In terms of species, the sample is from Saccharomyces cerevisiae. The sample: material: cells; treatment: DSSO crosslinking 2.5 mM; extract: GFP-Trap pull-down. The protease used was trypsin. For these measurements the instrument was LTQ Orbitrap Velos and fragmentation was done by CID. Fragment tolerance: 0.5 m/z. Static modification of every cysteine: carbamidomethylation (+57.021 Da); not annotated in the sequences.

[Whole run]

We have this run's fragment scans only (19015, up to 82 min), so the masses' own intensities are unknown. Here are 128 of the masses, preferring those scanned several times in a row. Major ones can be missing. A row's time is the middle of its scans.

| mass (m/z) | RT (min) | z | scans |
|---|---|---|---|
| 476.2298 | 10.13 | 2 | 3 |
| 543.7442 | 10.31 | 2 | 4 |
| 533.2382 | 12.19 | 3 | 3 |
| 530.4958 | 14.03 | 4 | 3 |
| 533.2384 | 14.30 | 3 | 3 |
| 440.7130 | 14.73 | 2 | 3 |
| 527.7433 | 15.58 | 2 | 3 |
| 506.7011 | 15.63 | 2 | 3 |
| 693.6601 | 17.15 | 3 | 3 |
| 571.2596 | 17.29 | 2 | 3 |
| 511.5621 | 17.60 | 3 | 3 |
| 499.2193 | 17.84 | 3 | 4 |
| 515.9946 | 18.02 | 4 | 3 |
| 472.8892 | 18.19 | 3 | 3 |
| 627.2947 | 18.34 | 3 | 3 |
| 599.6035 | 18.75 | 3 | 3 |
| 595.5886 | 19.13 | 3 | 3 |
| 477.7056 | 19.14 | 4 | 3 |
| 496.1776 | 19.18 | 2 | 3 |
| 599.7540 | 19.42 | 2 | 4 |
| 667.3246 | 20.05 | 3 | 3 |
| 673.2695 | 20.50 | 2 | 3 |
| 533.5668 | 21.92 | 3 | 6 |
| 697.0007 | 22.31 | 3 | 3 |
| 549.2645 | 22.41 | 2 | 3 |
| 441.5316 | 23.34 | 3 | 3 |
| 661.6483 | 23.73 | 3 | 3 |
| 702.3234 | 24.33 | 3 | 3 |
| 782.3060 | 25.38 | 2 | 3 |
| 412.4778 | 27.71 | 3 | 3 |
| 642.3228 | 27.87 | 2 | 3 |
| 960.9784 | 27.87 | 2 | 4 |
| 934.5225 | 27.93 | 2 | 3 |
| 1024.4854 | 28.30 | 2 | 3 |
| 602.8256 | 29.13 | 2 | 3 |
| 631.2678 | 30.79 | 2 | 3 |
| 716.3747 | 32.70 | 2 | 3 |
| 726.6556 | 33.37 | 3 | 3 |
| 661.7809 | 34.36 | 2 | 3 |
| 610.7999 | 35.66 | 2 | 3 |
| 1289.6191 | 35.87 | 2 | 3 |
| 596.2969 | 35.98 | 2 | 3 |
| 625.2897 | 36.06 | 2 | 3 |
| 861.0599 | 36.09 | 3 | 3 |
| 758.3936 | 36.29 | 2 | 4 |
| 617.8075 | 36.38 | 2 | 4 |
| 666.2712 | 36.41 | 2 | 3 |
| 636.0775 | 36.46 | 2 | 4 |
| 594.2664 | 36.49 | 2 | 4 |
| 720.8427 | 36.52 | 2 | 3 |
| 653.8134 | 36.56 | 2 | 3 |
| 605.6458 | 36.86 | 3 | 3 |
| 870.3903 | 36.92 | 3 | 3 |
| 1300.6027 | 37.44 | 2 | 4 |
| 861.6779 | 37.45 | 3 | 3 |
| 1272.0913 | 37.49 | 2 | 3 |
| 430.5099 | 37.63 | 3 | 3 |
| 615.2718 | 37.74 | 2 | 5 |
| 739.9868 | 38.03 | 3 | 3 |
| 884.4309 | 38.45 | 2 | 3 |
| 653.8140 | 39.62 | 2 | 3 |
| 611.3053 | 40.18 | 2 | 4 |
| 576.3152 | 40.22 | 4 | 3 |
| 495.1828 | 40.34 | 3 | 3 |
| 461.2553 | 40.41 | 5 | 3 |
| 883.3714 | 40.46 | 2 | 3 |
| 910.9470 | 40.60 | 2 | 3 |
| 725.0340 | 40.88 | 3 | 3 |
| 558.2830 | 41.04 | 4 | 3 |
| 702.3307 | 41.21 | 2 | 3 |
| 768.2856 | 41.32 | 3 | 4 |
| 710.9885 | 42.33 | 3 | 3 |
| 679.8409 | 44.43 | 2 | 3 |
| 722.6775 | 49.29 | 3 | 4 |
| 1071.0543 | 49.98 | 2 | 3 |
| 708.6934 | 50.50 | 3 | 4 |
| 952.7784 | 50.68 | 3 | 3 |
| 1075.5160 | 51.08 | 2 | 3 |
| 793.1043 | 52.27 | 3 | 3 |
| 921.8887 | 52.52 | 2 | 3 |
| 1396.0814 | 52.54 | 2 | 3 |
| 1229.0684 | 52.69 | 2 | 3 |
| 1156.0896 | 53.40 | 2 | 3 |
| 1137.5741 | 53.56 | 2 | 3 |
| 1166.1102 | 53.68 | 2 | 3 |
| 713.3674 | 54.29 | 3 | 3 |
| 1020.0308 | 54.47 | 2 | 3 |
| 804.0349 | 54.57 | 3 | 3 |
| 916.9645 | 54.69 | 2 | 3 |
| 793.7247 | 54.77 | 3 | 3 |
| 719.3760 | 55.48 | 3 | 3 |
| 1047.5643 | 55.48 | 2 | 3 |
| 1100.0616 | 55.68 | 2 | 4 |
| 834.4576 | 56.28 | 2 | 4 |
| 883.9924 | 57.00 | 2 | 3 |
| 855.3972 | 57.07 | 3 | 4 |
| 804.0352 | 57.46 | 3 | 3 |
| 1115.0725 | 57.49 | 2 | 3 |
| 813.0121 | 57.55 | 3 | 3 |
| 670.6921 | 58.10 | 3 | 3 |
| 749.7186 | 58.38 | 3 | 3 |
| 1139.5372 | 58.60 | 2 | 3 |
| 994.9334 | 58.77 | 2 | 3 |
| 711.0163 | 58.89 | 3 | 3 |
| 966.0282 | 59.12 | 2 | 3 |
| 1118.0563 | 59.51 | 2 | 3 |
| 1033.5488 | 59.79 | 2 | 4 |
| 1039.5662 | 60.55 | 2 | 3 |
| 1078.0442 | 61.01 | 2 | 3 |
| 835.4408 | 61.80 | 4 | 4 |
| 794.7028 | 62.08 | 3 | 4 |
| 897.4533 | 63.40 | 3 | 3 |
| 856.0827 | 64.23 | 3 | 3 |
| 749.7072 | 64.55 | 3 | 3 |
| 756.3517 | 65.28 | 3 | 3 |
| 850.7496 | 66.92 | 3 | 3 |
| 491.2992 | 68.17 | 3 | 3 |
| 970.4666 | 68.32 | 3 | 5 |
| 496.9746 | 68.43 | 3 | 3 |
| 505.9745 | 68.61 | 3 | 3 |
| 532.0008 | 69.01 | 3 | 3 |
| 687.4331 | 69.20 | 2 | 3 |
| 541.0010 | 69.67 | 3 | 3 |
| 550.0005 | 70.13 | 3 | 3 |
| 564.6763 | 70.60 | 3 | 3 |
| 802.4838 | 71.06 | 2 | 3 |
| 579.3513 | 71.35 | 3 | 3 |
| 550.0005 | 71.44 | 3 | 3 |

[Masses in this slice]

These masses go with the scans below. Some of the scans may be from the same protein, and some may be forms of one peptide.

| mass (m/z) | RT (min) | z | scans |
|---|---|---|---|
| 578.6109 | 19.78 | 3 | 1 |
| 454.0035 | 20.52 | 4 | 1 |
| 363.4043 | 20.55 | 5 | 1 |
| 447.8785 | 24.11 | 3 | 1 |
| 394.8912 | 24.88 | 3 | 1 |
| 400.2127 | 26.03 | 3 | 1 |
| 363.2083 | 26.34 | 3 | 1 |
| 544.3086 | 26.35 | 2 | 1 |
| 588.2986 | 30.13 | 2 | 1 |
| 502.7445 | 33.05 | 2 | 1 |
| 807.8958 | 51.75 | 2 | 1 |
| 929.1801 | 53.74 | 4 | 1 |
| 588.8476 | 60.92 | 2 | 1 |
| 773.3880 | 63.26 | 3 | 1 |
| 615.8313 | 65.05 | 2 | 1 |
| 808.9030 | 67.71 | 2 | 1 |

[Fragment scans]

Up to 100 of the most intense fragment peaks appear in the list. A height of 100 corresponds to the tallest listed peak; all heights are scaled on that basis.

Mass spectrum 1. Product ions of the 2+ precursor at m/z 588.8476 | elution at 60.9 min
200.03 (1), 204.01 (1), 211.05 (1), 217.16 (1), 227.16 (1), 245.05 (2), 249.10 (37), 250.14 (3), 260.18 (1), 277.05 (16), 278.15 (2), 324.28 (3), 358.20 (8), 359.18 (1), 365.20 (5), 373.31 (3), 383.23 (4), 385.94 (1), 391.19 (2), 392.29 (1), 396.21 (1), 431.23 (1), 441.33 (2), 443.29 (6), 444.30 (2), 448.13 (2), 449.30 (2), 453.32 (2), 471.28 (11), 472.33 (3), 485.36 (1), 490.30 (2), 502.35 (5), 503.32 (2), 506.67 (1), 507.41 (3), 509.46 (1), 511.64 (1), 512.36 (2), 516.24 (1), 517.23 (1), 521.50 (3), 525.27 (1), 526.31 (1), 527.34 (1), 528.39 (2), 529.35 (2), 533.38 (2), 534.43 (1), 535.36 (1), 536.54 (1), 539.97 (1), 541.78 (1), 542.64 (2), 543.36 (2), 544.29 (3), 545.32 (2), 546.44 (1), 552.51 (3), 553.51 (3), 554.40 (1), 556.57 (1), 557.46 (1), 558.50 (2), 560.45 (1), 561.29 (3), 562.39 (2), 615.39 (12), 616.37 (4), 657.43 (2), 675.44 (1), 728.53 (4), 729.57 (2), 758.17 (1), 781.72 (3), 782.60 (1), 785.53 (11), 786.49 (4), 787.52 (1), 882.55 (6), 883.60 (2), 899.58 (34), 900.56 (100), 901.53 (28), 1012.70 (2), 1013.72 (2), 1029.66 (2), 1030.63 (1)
Likeliest peptide: YIN[Deamidated]GLIELIK - 95%
Source protein: Vacuolar protein sorting-associated protein 35 (VPS35, P34110)
Fragment annotation:
m/z 900.56: y8
m/z 249.10: a2
m/z 899.58: b8-H2O
m/z 901.53: y8 isotope
m/z 277.05: b2
m/z 615.39: y5
m/z 785.53: y7
m/z 882.55: y8-H2O
m/z 502.35: y4
m/z 616.37: y5 isotope
m/z 728.53: y6
m/z 507.41: y9^2+
m/z 544.29: b5-H2O
m/z 373.31: y3
m/z 1013.72: y9
m/z 1012.70: b9-H2O
m/z 449.30: b4
m/z 729.57: y6 isotope
m/z 503.32: y4 isotope

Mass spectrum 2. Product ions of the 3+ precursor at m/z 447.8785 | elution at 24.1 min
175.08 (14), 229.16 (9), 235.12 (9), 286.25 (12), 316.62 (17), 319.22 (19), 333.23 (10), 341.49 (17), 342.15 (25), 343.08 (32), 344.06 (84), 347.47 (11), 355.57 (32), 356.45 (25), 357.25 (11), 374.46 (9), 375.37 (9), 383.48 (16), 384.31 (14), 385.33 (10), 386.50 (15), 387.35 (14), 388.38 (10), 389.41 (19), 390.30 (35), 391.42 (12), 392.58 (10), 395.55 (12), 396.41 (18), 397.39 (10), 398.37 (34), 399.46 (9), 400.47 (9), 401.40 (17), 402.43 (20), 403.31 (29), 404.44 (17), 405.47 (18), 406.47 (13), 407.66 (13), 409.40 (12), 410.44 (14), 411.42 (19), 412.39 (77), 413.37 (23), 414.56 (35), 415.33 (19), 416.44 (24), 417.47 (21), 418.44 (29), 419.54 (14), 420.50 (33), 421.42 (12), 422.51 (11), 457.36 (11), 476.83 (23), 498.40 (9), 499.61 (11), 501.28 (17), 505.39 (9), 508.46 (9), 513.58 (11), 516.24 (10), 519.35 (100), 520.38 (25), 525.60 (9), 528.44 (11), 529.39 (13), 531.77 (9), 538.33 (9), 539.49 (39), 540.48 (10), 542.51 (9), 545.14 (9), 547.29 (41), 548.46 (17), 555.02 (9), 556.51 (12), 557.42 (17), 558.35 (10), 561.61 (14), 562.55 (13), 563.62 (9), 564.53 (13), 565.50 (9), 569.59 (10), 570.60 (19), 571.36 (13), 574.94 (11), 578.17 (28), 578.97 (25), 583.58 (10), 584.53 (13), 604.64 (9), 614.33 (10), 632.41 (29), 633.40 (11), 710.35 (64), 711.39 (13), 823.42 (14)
Likeliest peptide: RTCEYIESQR - 99%
Source protein: Vacuolar protein sorting-associated protein 35 (VPS35, P34110)
Fragment annotation:
m/z 519.35: y4
m/z 412.39: b6^2+
m/z 710.35: b5
m/z 547.29: b4
m/z 390.30: y3
m/z 398.37: y6^2+
m/z 355.57: b5^2+
m/z 632.41: y5
m/z 476.83: b7^2+
m/z 501.28: y4-H2O
m/z 548.46: b4 isotope
m/z 823.42: b6
m/z 711.39: b5 isotope
m/z 584.53: b9^2+ or y9-H2O^2+
m/z 391.42: y3 isotope
m/z 286.25: y2-NH3
m/z 633.40: y5 isotope

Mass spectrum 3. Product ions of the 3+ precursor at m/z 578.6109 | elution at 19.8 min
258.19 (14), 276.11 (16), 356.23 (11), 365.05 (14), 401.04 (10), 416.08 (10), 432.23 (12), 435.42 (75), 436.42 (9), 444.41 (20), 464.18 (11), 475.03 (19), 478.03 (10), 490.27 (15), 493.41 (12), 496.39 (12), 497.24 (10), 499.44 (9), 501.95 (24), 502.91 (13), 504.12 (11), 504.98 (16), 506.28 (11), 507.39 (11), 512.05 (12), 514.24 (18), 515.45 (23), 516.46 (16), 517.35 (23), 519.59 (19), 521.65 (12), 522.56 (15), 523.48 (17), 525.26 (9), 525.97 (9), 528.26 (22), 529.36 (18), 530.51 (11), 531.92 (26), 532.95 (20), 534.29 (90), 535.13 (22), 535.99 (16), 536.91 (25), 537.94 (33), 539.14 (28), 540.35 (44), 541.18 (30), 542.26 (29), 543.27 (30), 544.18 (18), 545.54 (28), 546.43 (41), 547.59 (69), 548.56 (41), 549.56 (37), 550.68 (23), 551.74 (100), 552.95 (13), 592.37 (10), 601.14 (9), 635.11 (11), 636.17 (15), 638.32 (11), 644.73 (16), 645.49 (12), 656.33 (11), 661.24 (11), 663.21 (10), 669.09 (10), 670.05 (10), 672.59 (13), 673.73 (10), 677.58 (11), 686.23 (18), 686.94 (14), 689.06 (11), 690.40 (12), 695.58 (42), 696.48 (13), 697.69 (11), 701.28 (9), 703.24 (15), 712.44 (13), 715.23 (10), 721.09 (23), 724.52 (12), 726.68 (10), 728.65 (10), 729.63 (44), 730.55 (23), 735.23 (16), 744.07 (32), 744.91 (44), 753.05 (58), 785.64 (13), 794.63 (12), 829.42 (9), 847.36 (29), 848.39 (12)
Likeliest peptide: DNDTSAKDGTPKVEEK - 99%
Source protein: Ubiquitin-binding protein CUE5 (CUE5, Q08412)
Fragment annotation:
m/z 551.74: b11^2+
m/z 753.05: y14^2+
m/z 729.63: y6 or b14^2+
m/z 540.35: y15^3+
m/z 695.58: y13^2+
m/z 847.36: b8
m/z 501.95: y9^2+
m/z 276.11: y2
m/z 794.63: b15^2+
m/z 848.39: b8 isotope

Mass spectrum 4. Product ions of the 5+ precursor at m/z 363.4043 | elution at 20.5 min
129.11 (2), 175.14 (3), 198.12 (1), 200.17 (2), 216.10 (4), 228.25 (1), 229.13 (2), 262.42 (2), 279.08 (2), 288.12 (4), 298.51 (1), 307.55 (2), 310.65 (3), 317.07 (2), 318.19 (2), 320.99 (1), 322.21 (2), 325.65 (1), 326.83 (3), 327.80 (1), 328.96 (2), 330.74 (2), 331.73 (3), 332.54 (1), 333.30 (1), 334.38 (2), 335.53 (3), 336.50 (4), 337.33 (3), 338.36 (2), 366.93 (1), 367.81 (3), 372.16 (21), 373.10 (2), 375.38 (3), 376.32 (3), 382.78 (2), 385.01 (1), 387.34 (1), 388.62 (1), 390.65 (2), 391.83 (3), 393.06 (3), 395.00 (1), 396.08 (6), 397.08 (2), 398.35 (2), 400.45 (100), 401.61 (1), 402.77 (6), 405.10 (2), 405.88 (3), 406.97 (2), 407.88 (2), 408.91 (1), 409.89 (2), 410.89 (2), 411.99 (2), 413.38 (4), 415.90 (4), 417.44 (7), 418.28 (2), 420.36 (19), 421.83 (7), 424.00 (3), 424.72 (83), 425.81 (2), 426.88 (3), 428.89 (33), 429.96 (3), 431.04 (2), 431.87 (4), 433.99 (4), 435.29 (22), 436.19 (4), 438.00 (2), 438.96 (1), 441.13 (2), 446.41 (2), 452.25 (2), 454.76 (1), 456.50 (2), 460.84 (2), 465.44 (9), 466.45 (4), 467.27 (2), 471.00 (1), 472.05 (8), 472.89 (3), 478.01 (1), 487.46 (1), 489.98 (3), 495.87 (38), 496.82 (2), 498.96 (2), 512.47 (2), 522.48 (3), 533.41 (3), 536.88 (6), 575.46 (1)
Likeliest peptide: TNLANNKKPEKEASLR - 95%
Source protein: Protein GVP36 (GVP36, P40531)
Fragment annotation:
m/z 400.45: b4
m/z 495.87: y13^3+
m/z 372.16: a4
m/z 465.44: y8^2+
m/z 472.05: y12^3+
m/z 216.10: b2
m/z 175.14: y1
m/z 401.61: b4 isotope

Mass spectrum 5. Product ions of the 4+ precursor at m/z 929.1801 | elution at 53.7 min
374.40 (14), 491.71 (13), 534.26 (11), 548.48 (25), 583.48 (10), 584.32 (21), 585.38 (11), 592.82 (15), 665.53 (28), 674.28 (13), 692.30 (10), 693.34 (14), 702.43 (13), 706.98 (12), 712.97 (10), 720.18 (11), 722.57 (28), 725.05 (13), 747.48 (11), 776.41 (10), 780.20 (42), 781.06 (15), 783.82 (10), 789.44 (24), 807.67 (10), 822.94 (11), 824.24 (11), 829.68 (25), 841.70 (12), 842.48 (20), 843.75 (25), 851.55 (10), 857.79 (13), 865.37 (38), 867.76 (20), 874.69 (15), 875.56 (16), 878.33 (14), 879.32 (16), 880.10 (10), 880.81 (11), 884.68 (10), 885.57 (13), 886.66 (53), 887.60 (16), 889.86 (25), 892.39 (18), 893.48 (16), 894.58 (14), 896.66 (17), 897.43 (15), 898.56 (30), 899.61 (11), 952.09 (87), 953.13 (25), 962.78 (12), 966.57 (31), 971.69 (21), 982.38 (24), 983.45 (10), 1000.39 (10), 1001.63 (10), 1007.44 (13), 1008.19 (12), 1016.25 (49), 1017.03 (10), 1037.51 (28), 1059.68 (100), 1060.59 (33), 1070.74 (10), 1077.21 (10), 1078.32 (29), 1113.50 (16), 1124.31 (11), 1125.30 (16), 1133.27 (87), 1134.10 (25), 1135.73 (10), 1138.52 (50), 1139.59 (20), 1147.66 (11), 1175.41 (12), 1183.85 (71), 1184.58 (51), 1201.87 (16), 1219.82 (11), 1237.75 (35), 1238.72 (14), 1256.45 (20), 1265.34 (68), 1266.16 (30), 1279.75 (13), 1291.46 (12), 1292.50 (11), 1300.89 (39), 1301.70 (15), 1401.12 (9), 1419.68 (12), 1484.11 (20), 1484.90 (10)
Likeliest peptide: HSADSTNEASLAYTFSQMNVDNPNELEPQHPLR selected as M+1 - 95%
Source protein: SNF1 protein kinase subunit beta-3 (GAL83, Q04739)
Fragment annotation:
m/z 1059.68: y18^2+
m/z 1133.27: y19^2+
m/z 952.09: y16^2+
m/z 1183.85: y20^2+
m/z 1265.34: y21^2+
m/z 886.66: y15^2+
m/z 1184.58: b12
m/z 1016.25: y17^2+
m/z 780.20: y13^2+
m/z 1300.89: y22^2+
m/z 1078.32: b20^2+
m/z 982.38: b10-H2O
m/z 971.69: b18^2+ or y8-H2O
m/z 1113.50: b11
m/z 592.82: b12^2+
m/z 674.28: b13^2+
m/z 725.05: b14^2+
m/z 747.48: y6
m/z 1000.39: b10
m/z 1135.73: b21^2+
m/z 983.45: b10-H2O isotope

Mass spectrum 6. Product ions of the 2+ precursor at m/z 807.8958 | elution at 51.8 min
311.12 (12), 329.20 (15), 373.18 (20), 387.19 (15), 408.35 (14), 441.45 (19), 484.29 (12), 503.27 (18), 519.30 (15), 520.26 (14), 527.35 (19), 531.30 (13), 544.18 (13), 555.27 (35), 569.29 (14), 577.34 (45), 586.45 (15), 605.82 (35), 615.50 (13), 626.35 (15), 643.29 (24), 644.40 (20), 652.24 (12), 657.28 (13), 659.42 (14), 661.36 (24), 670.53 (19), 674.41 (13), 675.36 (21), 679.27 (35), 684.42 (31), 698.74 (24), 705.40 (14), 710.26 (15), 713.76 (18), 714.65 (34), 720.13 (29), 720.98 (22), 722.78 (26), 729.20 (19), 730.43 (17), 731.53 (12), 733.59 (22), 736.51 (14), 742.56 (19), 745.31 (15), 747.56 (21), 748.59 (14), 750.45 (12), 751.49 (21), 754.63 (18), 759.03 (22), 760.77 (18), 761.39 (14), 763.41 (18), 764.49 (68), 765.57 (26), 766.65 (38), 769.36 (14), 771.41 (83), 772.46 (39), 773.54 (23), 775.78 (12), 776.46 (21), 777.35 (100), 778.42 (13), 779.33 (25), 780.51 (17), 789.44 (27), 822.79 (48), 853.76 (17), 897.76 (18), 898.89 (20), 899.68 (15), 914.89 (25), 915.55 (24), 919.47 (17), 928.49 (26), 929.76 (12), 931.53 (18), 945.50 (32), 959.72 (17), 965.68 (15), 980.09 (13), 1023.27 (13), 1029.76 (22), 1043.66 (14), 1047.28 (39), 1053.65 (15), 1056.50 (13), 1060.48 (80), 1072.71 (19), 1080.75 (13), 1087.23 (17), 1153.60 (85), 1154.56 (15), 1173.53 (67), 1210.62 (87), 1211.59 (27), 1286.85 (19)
Likeliest peptide: LSQIIDDNFQMYK - 90%
Source protein: Vacuolar protein sorting-associated protein 35 (VPS35, P34110)
Fragment annotation:
m/z 1060.48: y8
m/z 1173.53: y9
m/z 555.27: b5
m/z 945.50: y7
m/z 751.49: y12^2+
m/z 670.53: b6
m/z 527.35: a5
m/z 329.20: b3
m/z 569.29: y4
m/z 311.12: b3-H2O

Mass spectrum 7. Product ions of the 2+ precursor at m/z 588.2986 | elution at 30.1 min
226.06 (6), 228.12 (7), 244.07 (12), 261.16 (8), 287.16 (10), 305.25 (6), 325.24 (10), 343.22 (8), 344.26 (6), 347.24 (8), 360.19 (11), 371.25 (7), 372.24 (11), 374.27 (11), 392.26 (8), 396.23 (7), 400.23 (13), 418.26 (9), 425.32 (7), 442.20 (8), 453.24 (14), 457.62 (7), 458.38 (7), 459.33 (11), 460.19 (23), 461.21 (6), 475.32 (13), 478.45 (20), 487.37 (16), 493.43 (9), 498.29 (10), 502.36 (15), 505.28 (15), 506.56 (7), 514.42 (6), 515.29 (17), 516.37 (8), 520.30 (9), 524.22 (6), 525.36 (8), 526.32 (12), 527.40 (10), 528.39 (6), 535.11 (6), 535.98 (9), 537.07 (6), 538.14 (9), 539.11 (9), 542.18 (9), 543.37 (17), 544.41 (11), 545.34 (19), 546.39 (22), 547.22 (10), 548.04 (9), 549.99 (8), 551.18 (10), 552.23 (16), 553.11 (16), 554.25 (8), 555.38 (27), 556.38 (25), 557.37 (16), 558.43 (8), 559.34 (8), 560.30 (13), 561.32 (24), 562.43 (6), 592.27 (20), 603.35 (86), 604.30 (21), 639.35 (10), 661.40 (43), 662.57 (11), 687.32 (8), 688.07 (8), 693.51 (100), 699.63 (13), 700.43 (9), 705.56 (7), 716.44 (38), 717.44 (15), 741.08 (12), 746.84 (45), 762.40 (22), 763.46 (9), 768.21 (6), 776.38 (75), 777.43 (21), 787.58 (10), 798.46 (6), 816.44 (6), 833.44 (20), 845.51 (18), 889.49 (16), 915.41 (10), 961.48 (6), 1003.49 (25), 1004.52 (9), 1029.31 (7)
Likeliest peptide: SDQEIGSVVNK - 99%
Source protein: Probable phospholipid-transporting ATPase DNF3 (DNF3, Q12674)
Fragment annotation:
m/z 603.35: y6
m/z 716.44: y7
m/z 460.19: b4
m/z 546.39: y5
m/z 604.30: y6 isotope
m/z 845.51: y8
m/z 487.37: y9^2+
m/z 717.44: y7 isotope
m/z 459.33: y4
m/z 360.19: y3
m/z 915.41: b9
m/z 547.22: y5 isotope
m/z 261.16: y2
m/z 343.22: y3-NH3
m/z 442.20: b4-H2O
m/z 798.46: b8-H2O
m/z 461.21: b4 isotope
m/z 816.44: b8

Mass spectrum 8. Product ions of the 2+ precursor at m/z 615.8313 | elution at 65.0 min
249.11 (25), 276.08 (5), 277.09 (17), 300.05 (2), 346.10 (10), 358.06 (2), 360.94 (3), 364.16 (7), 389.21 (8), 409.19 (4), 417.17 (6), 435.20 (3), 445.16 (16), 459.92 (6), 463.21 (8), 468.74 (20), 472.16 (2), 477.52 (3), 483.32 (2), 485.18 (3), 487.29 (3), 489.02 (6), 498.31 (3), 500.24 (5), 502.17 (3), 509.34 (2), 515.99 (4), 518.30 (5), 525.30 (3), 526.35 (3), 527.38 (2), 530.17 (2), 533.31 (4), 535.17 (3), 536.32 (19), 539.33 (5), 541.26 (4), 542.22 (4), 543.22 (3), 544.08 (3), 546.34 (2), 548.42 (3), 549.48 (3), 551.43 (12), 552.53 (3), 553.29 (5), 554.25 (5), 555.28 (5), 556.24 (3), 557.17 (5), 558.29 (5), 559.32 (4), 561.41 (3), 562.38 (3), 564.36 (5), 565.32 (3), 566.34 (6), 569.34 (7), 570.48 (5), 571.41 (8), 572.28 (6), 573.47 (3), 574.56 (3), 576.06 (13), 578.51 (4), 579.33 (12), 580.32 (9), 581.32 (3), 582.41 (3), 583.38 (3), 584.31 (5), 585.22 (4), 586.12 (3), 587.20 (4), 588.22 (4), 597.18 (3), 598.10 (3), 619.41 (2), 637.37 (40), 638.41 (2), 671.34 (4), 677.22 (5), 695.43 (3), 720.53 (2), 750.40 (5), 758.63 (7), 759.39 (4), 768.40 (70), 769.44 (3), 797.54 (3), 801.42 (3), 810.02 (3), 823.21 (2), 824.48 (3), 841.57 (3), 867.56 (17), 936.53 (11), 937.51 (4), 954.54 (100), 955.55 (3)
Likeliest peptide: YLSVMTFLTR - 99%
Source protein: Low-affinity phosphate transporter PHO90 (PHO90, P39535)
Fragment annotation:
m/z 954.54: y8
m/z 768.40: y6
m/z 637.37: y5
m/z 249.11: a2
m/z 468.74: y8-H2O^2+
m/z 536.32: y4
m/z 867.56: y7
m/z 277.09: b2
m/z 445.16: b4-H2O
m/z 936.53: y8-H2O
m/z 346.10: b3-H2O
m/z 463.21: b4
m/z 389.21: y3
m/z 364.16: b3
m/z 750.40: y6-H2O
m/z 276.08: y2
m/z 518.30: y4-H2O
m/z 769.44: y6 isotope
m/z 695.43: b6
m/z 638.41: y5 isotope

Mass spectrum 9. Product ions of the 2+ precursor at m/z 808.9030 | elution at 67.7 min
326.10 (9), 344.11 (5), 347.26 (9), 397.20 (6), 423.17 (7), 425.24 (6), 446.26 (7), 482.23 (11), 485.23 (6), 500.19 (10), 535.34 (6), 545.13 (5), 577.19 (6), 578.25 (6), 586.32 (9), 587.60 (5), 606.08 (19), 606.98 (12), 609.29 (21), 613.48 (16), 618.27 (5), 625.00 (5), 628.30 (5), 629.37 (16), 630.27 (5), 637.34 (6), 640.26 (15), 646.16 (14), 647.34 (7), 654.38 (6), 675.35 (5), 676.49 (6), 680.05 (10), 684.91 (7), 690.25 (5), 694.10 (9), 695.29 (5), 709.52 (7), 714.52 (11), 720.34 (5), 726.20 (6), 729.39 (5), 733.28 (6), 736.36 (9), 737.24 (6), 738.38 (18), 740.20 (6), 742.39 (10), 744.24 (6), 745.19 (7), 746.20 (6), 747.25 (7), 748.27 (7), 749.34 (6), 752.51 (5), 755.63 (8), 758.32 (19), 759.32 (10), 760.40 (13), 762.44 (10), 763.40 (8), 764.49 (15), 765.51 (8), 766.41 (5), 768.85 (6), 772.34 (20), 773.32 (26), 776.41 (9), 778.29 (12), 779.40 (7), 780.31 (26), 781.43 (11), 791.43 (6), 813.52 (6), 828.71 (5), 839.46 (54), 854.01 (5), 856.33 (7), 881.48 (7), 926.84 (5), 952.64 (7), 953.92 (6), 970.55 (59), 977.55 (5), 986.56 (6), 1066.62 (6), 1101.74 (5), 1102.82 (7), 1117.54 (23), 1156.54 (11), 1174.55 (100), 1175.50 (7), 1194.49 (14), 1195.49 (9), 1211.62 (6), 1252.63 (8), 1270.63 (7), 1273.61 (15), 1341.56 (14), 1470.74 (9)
Likeliest peptide: ETLVGFMTEYVATR - 99%
Source protein: Mitogen-activated protein kinase KSS1 (KSS1, P14681)
Fragment annotation:
m/z 1174.55: y10
m/z 970.55: y8
m/z 839.46: y7
m/z 1117.54: y9
m/z 609.29: y5
m/z 738.38: y6
m/z 629.37: b6-H2O
m/z 1273.61: y11
m/z 1341.56: b12
m/z 760.40: b7-H2O
m/z 778.29: b7
m/z 482.23: b5-H2O
m/z 1156.54: y10-H2O
m/z 500.19: b5
m/z 326.10: b3-H2O
m/z 347.26: y3
m/z 1470.74: y13-NH3
m/z 694.10: y12^2+
m/z 1252.63: b11-H2O
m/z 1175.50: y10 isotope
m/z 446.26: y4
m/z 647.34: b6
m/z 779.40: b7 isotope
m/z 1270.63: b11
m/z 425.24: b4-H2O
m/z 637.34: y11^2+
m/z 344.11: b3
m/z 630.27: b6-H2O isotope
m/z 720.34: y6-H2O

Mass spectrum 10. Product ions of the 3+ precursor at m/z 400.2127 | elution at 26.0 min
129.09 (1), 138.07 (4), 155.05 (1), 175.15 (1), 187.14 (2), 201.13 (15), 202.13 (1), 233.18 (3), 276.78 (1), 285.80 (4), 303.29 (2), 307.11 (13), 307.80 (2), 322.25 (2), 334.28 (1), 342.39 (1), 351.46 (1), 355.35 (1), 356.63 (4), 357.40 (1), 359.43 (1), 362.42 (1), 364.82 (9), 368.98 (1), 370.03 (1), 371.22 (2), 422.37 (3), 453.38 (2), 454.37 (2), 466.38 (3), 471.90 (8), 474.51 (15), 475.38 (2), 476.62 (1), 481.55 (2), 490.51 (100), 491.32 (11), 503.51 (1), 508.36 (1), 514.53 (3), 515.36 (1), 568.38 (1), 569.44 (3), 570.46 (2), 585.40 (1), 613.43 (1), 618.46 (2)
Likeliest peptide: QKVDDFYKR - 99%
Source protein: Low-affinity phosphate transporter PHO90 (PHO90, P39535)
Fragment annotation:
m/z 307.11: y4^2+
m/z 364.82: y5^2+
m/z 471.90: y7^2+
m/z 466.38: y3
m/z 422.37: y6^2+

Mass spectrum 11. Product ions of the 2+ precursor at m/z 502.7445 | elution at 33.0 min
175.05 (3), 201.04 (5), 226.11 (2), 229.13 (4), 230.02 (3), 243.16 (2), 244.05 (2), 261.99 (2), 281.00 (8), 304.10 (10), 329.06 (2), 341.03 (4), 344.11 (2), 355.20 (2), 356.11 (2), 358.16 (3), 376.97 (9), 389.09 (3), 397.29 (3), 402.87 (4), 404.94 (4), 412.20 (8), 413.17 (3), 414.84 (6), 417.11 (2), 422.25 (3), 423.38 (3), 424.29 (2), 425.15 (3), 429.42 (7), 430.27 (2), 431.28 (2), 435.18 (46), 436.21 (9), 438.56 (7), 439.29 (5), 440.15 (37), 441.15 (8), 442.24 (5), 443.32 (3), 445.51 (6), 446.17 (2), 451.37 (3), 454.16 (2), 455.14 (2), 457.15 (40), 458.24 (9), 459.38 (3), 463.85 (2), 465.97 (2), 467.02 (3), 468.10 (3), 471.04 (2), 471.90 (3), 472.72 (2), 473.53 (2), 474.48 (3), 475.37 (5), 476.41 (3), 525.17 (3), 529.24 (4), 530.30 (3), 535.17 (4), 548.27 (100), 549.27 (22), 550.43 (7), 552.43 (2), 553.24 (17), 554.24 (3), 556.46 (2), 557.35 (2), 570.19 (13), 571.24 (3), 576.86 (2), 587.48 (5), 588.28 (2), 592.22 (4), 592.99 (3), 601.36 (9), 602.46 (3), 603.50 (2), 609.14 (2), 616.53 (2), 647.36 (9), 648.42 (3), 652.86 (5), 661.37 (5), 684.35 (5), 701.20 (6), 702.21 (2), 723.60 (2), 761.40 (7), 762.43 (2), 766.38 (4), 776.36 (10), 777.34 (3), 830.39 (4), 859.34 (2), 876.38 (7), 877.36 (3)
Likeliest peptide: GADNVIMER - 99%
Source protein: Probable phospholipid-transporting ATPase DNF3 (DNF3, Q12674)
Fragment annotation:
m/z 548.27: y4
m/z 435.18: y3
m/z 457.15: b5
m/z 440.15: b5-NH3
m/z 549.27: y4 isotope
m/z 553.24: b6-NH3
m/z 570.19: b6
m/z 304.10: y2
m/z 458.24: b5 isotope
m/z 647.36: y5
m/z 436.21: y3 isotope
m/z 441.15: b5-NH3 isotope
m/z 761.40: y6
m/z 876.38: y7
m/z 701.20: b7
m/z 684.35: b7-NH3
m/z 830.39: b8
m/z 341.03: b4-NH3
m/z 175.05: y1
m/z 554.24: b6-NH3 isotope
m/z 358.16: b4
m/z 877.36: y7 isotope
m/z 571.24: b6 isotope
m/z 648.42: y5 isotope
m/z 702.21: b7 isotope
m/z 244.05: b3
m/z 417.11: y3-H2O
m/z 226.11: b3-H2O
m/z 762.43: y6 isotope

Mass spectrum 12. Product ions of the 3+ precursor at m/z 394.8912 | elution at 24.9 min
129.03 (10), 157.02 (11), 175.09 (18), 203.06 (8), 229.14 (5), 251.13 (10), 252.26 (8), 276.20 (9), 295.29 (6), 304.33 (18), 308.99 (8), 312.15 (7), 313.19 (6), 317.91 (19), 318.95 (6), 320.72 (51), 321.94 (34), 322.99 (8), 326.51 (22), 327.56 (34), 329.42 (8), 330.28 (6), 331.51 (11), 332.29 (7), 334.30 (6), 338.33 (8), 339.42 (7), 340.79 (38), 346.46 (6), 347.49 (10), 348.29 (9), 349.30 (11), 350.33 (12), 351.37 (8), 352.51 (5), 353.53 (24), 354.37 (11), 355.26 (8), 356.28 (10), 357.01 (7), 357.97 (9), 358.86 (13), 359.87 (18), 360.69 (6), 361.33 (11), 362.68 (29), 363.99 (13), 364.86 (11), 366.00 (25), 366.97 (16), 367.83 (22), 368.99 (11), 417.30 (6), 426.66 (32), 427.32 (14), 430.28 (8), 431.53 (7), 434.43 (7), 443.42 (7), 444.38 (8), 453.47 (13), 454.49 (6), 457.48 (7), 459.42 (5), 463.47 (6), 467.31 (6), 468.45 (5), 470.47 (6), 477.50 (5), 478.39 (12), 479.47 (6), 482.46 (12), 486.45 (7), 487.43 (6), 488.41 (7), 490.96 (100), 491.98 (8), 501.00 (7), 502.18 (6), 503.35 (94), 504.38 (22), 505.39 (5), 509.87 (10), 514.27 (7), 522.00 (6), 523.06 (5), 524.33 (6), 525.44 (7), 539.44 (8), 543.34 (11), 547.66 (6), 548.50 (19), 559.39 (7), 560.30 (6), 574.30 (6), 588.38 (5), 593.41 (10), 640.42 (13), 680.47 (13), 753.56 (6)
Likeliest peptide: SDKVLHLNTR - 99%
Source protein: Low-affinity phosphate transporter PHO90 (PHO90, P39535)
Fragment annotation:
m/z 490.96: y8^2+
m/z 503.35: y4
m/z 320.72: y5^2+
m/z 340.79: b6^2+
m/z 327.56: y8^3+
m/z 426.66: y7^2+
m/z 504.38: y4 isotope
m/z 548.50: y9^2+
m/z 175.09: y1 or a2
m/z 680.47: b6
m/z 640.42: y5
m/z 543.34: b5
m/z 276.20: y2
m/z 203.06: b2
m/z 430.28: b4
m/z 753.56: y6

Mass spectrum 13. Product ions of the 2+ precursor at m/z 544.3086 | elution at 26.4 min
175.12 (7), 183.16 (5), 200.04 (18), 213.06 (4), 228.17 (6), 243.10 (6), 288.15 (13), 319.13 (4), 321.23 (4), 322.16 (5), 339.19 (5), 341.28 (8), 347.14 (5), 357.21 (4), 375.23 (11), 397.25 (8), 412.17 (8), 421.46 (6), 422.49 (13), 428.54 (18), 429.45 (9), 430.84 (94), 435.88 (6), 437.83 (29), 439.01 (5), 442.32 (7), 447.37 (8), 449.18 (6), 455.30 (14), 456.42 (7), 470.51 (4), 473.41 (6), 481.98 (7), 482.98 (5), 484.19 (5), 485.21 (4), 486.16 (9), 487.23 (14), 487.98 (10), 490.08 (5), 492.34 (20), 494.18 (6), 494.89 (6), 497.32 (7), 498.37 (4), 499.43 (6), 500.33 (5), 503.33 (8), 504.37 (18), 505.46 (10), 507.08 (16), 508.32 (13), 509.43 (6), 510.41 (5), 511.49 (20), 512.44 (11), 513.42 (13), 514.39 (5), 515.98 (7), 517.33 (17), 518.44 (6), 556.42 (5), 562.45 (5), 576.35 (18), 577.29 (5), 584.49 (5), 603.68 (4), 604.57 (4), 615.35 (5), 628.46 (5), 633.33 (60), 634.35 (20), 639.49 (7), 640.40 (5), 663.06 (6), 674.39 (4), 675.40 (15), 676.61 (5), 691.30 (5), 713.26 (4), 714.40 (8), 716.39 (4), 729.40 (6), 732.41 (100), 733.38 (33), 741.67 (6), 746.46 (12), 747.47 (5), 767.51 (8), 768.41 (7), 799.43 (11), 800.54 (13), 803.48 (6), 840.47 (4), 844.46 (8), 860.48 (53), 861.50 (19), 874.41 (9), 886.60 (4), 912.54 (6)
Likeliest peptide: NIKVEETVR - 99%
Source protein: Coatomer subunit alpha (COP1, P53622)
Fragment annotation:
m/z 732.41: y6
m/z 430.84: y7^2+
m/z 633.33: y5
m/z 860.48: y7
m/z 733.38: y6 isotope
m/z 634.35: y5 isotope
m/z 861.50: y7 isotope
m/z 504.37: y4
m/z 455.30: b4
m/z 487.23: y4-NH3 or y8^2+
m/z 375.23: y3
m/z 714.40: y6-H2O
m/z 175.12: y1
m/z 228.17: b2
m/z 339.19: b3-NH3
m/z 615.35: y5-H2O

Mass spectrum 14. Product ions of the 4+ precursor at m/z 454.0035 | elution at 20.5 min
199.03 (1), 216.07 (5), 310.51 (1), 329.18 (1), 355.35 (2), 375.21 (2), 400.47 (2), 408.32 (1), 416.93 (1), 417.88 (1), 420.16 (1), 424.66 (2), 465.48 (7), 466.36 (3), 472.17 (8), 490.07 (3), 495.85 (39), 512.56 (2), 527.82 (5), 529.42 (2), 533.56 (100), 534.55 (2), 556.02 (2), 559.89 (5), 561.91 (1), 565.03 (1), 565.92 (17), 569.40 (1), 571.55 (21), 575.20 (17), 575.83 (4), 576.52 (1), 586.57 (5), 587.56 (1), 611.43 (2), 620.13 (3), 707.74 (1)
Same neutral mass as scan 4, at another charge and at about the same time. The peaks in common include that scan's b2, y8^2+, y12^3+ and y13^3+.
Likeliest peptide: TNLANNKKPEKEASLR - 99%
Source protein: Protein GVP36 (GVP36, P40531)
Fragment annotation:
m/z 533.56: y14^3+
m/z 495.85: y13^3+
m/z 571.55: y15^3+
m/z 575.20: y5
m/z 472.17: y12^3+
m/z 465.48: y8^2+
m/z 216.07: b2
m/z 620.13: b11^2+
m/z 529.42: y9^2+

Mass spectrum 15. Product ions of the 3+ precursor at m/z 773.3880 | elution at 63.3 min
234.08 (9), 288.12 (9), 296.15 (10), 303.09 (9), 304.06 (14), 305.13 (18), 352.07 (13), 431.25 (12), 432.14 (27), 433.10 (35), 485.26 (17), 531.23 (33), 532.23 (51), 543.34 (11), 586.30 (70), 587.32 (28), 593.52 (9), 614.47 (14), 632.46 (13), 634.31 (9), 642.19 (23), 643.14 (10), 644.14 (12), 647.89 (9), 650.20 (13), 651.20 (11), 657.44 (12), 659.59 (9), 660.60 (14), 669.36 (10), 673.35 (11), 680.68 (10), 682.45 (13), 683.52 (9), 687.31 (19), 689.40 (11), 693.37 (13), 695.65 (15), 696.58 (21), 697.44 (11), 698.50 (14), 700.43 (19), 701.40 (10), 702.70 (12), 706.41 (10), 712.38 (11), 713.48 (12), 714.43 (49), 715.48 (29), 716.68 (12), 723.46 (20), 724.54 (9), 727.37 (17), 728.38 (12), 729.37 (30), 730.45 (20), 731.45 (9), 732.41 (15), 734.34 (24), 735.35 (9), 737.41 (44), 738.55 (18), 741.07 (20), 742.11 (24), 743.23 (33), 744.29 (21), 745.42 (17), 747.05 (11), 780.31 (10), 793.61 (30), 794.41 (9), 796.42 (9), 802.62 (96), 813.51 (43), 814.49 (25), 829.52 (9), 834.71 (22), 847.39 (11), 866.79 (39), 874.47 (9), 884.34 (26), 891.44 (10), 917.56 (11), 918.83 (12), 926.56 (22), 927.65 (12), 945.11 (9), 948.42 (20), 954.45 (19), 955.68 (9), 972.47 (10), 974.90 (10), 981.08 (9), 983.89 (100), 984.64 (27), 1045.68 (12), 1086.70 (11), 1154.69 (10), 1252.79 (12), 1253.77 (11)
Likeliest peptide: unknown

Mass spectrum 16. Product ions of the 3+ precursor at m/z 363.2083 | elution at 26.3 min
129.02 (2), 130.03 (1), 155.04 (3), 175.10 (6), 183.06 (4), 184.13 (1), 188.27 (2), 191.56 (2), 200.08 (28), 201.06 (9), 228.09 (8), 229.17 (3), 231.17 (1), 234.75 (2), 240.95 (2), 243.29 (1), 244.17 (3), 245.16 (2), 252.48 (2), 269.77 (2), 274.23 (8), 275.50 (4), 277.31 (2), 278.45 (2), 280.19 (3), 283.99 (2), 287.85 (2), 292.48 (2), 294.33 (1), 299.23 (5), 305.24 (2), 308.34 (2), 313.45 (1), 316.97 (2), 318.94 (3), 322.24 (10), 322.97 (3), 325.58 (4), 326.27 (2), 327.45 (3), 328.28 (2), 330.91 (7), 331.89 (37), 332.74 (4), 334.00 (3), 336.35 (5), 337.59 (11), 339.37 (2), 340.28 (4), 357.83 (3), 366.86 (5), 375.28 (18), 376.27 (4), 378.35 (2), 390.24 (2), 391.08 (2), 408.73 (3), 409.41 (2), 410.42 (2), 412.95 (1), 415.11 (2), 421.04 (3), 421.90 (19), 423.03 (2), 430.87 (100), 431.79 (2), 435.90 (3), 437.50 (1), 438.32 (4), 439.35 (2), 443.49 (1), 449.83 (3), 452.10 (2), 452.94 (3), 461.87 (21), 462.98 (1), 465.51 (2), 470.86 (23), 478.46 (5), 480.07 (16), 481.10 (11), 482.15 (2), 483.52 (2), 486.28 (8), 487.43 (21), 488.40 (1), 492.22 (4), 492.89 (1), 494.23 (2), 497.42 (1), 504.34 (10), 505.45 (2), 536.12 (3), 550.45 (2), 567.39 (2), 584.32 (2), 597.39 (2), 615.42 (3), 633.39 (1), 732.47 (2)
Same neutral mass as scan 13, at another charge and at about the same time. The peaks in common include that scan's y1, y3, y4 and y7^2+.
Likeliest peptide: NIKVEETVR - 99%
Source protein: Coatomer subunit alpha (COP1, P53622)
Fragment annotation:
m/z 430.87: y7^2+
m/z 200.08: a2
m/z 487.43: y8^2+
m/z 421.90: y7-H2O^2+
m/z 375.28: y3
m/z 504.34: y4
m/z 486.28: y4-H2O
m/z 228.09: b2 or b4^2+
m/z 274.23: y2
m/z 175.10: y1
m/z 366.86: y6^2+
m/z 376.27: y3 isotope
m/z 505.45: y4 isotope

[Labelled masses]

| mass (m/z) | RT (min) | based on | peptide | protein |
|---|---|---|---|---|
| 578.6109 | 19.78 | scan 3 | DNDTSAKDGTPKVEEK | CUE5 |
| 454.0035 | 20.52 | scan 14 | TNLANNKKPEKEASLR | GVP36 |
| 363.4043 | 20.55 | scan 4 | TNLANNKKPEKEASLR | GVP36 |
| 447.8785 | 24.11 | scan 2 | RTCEYIESQR | VPS35 |
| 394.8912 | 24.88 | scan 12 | SDKVLHLNTR | PHO90 |
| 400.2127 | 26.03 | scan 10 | QKVDDFYKR | PHO90 |
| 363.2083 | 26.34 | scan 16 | NIKVEETVR | COP1 |
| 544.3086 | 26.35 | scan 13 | NIKVEETVR | COP1 |
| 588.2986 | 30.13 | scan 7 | SDQEIGSVVNK | DNF3 |
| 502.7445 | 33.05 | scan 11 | GADNVIMER | DNF3 |
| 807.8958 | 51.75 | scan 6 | LSQIIDDNFQMYK | VPS35 |
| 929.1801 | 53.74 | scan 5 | HSADSTNEASLAYTFSQMNVDNPNELEPQHPLR selected as M+1 | GAL83 |
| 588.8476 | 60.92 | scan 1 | YIN[Deamidated]GLIELIK | VPS35 |
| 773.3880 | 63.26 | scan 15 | not assigned | - |
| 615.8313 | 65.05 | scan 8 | YLSVMTFLTR | PHO90 |
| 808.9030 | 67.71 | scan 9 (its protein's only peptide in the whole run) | ETLVGFMTEYVATR | KSS1 (rests on one peptide) |

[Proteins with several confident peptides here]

- Scans 1, 2 and 6: 3 peptides of Vacuolar protein sorting-associated protein 35 (VPS35, P34110). These scans cover residues 208-220, 818-827 and 924-933 of its 944 residues.
- Scans 7 and 11: 2 peptides of Probable phospholipid-transporting ATPase DNF3 (DNF3, Q12674). These scans cover residues 839-847 and 945-955 of its 1656 residues.
- Scans 8, 10 and 12: 3 peptides of Low-affinity phosphate transporter PHO90 (PHO90, P39535). These scans cover residues 148-156, 274-283 and 841-850 of its 881 residues.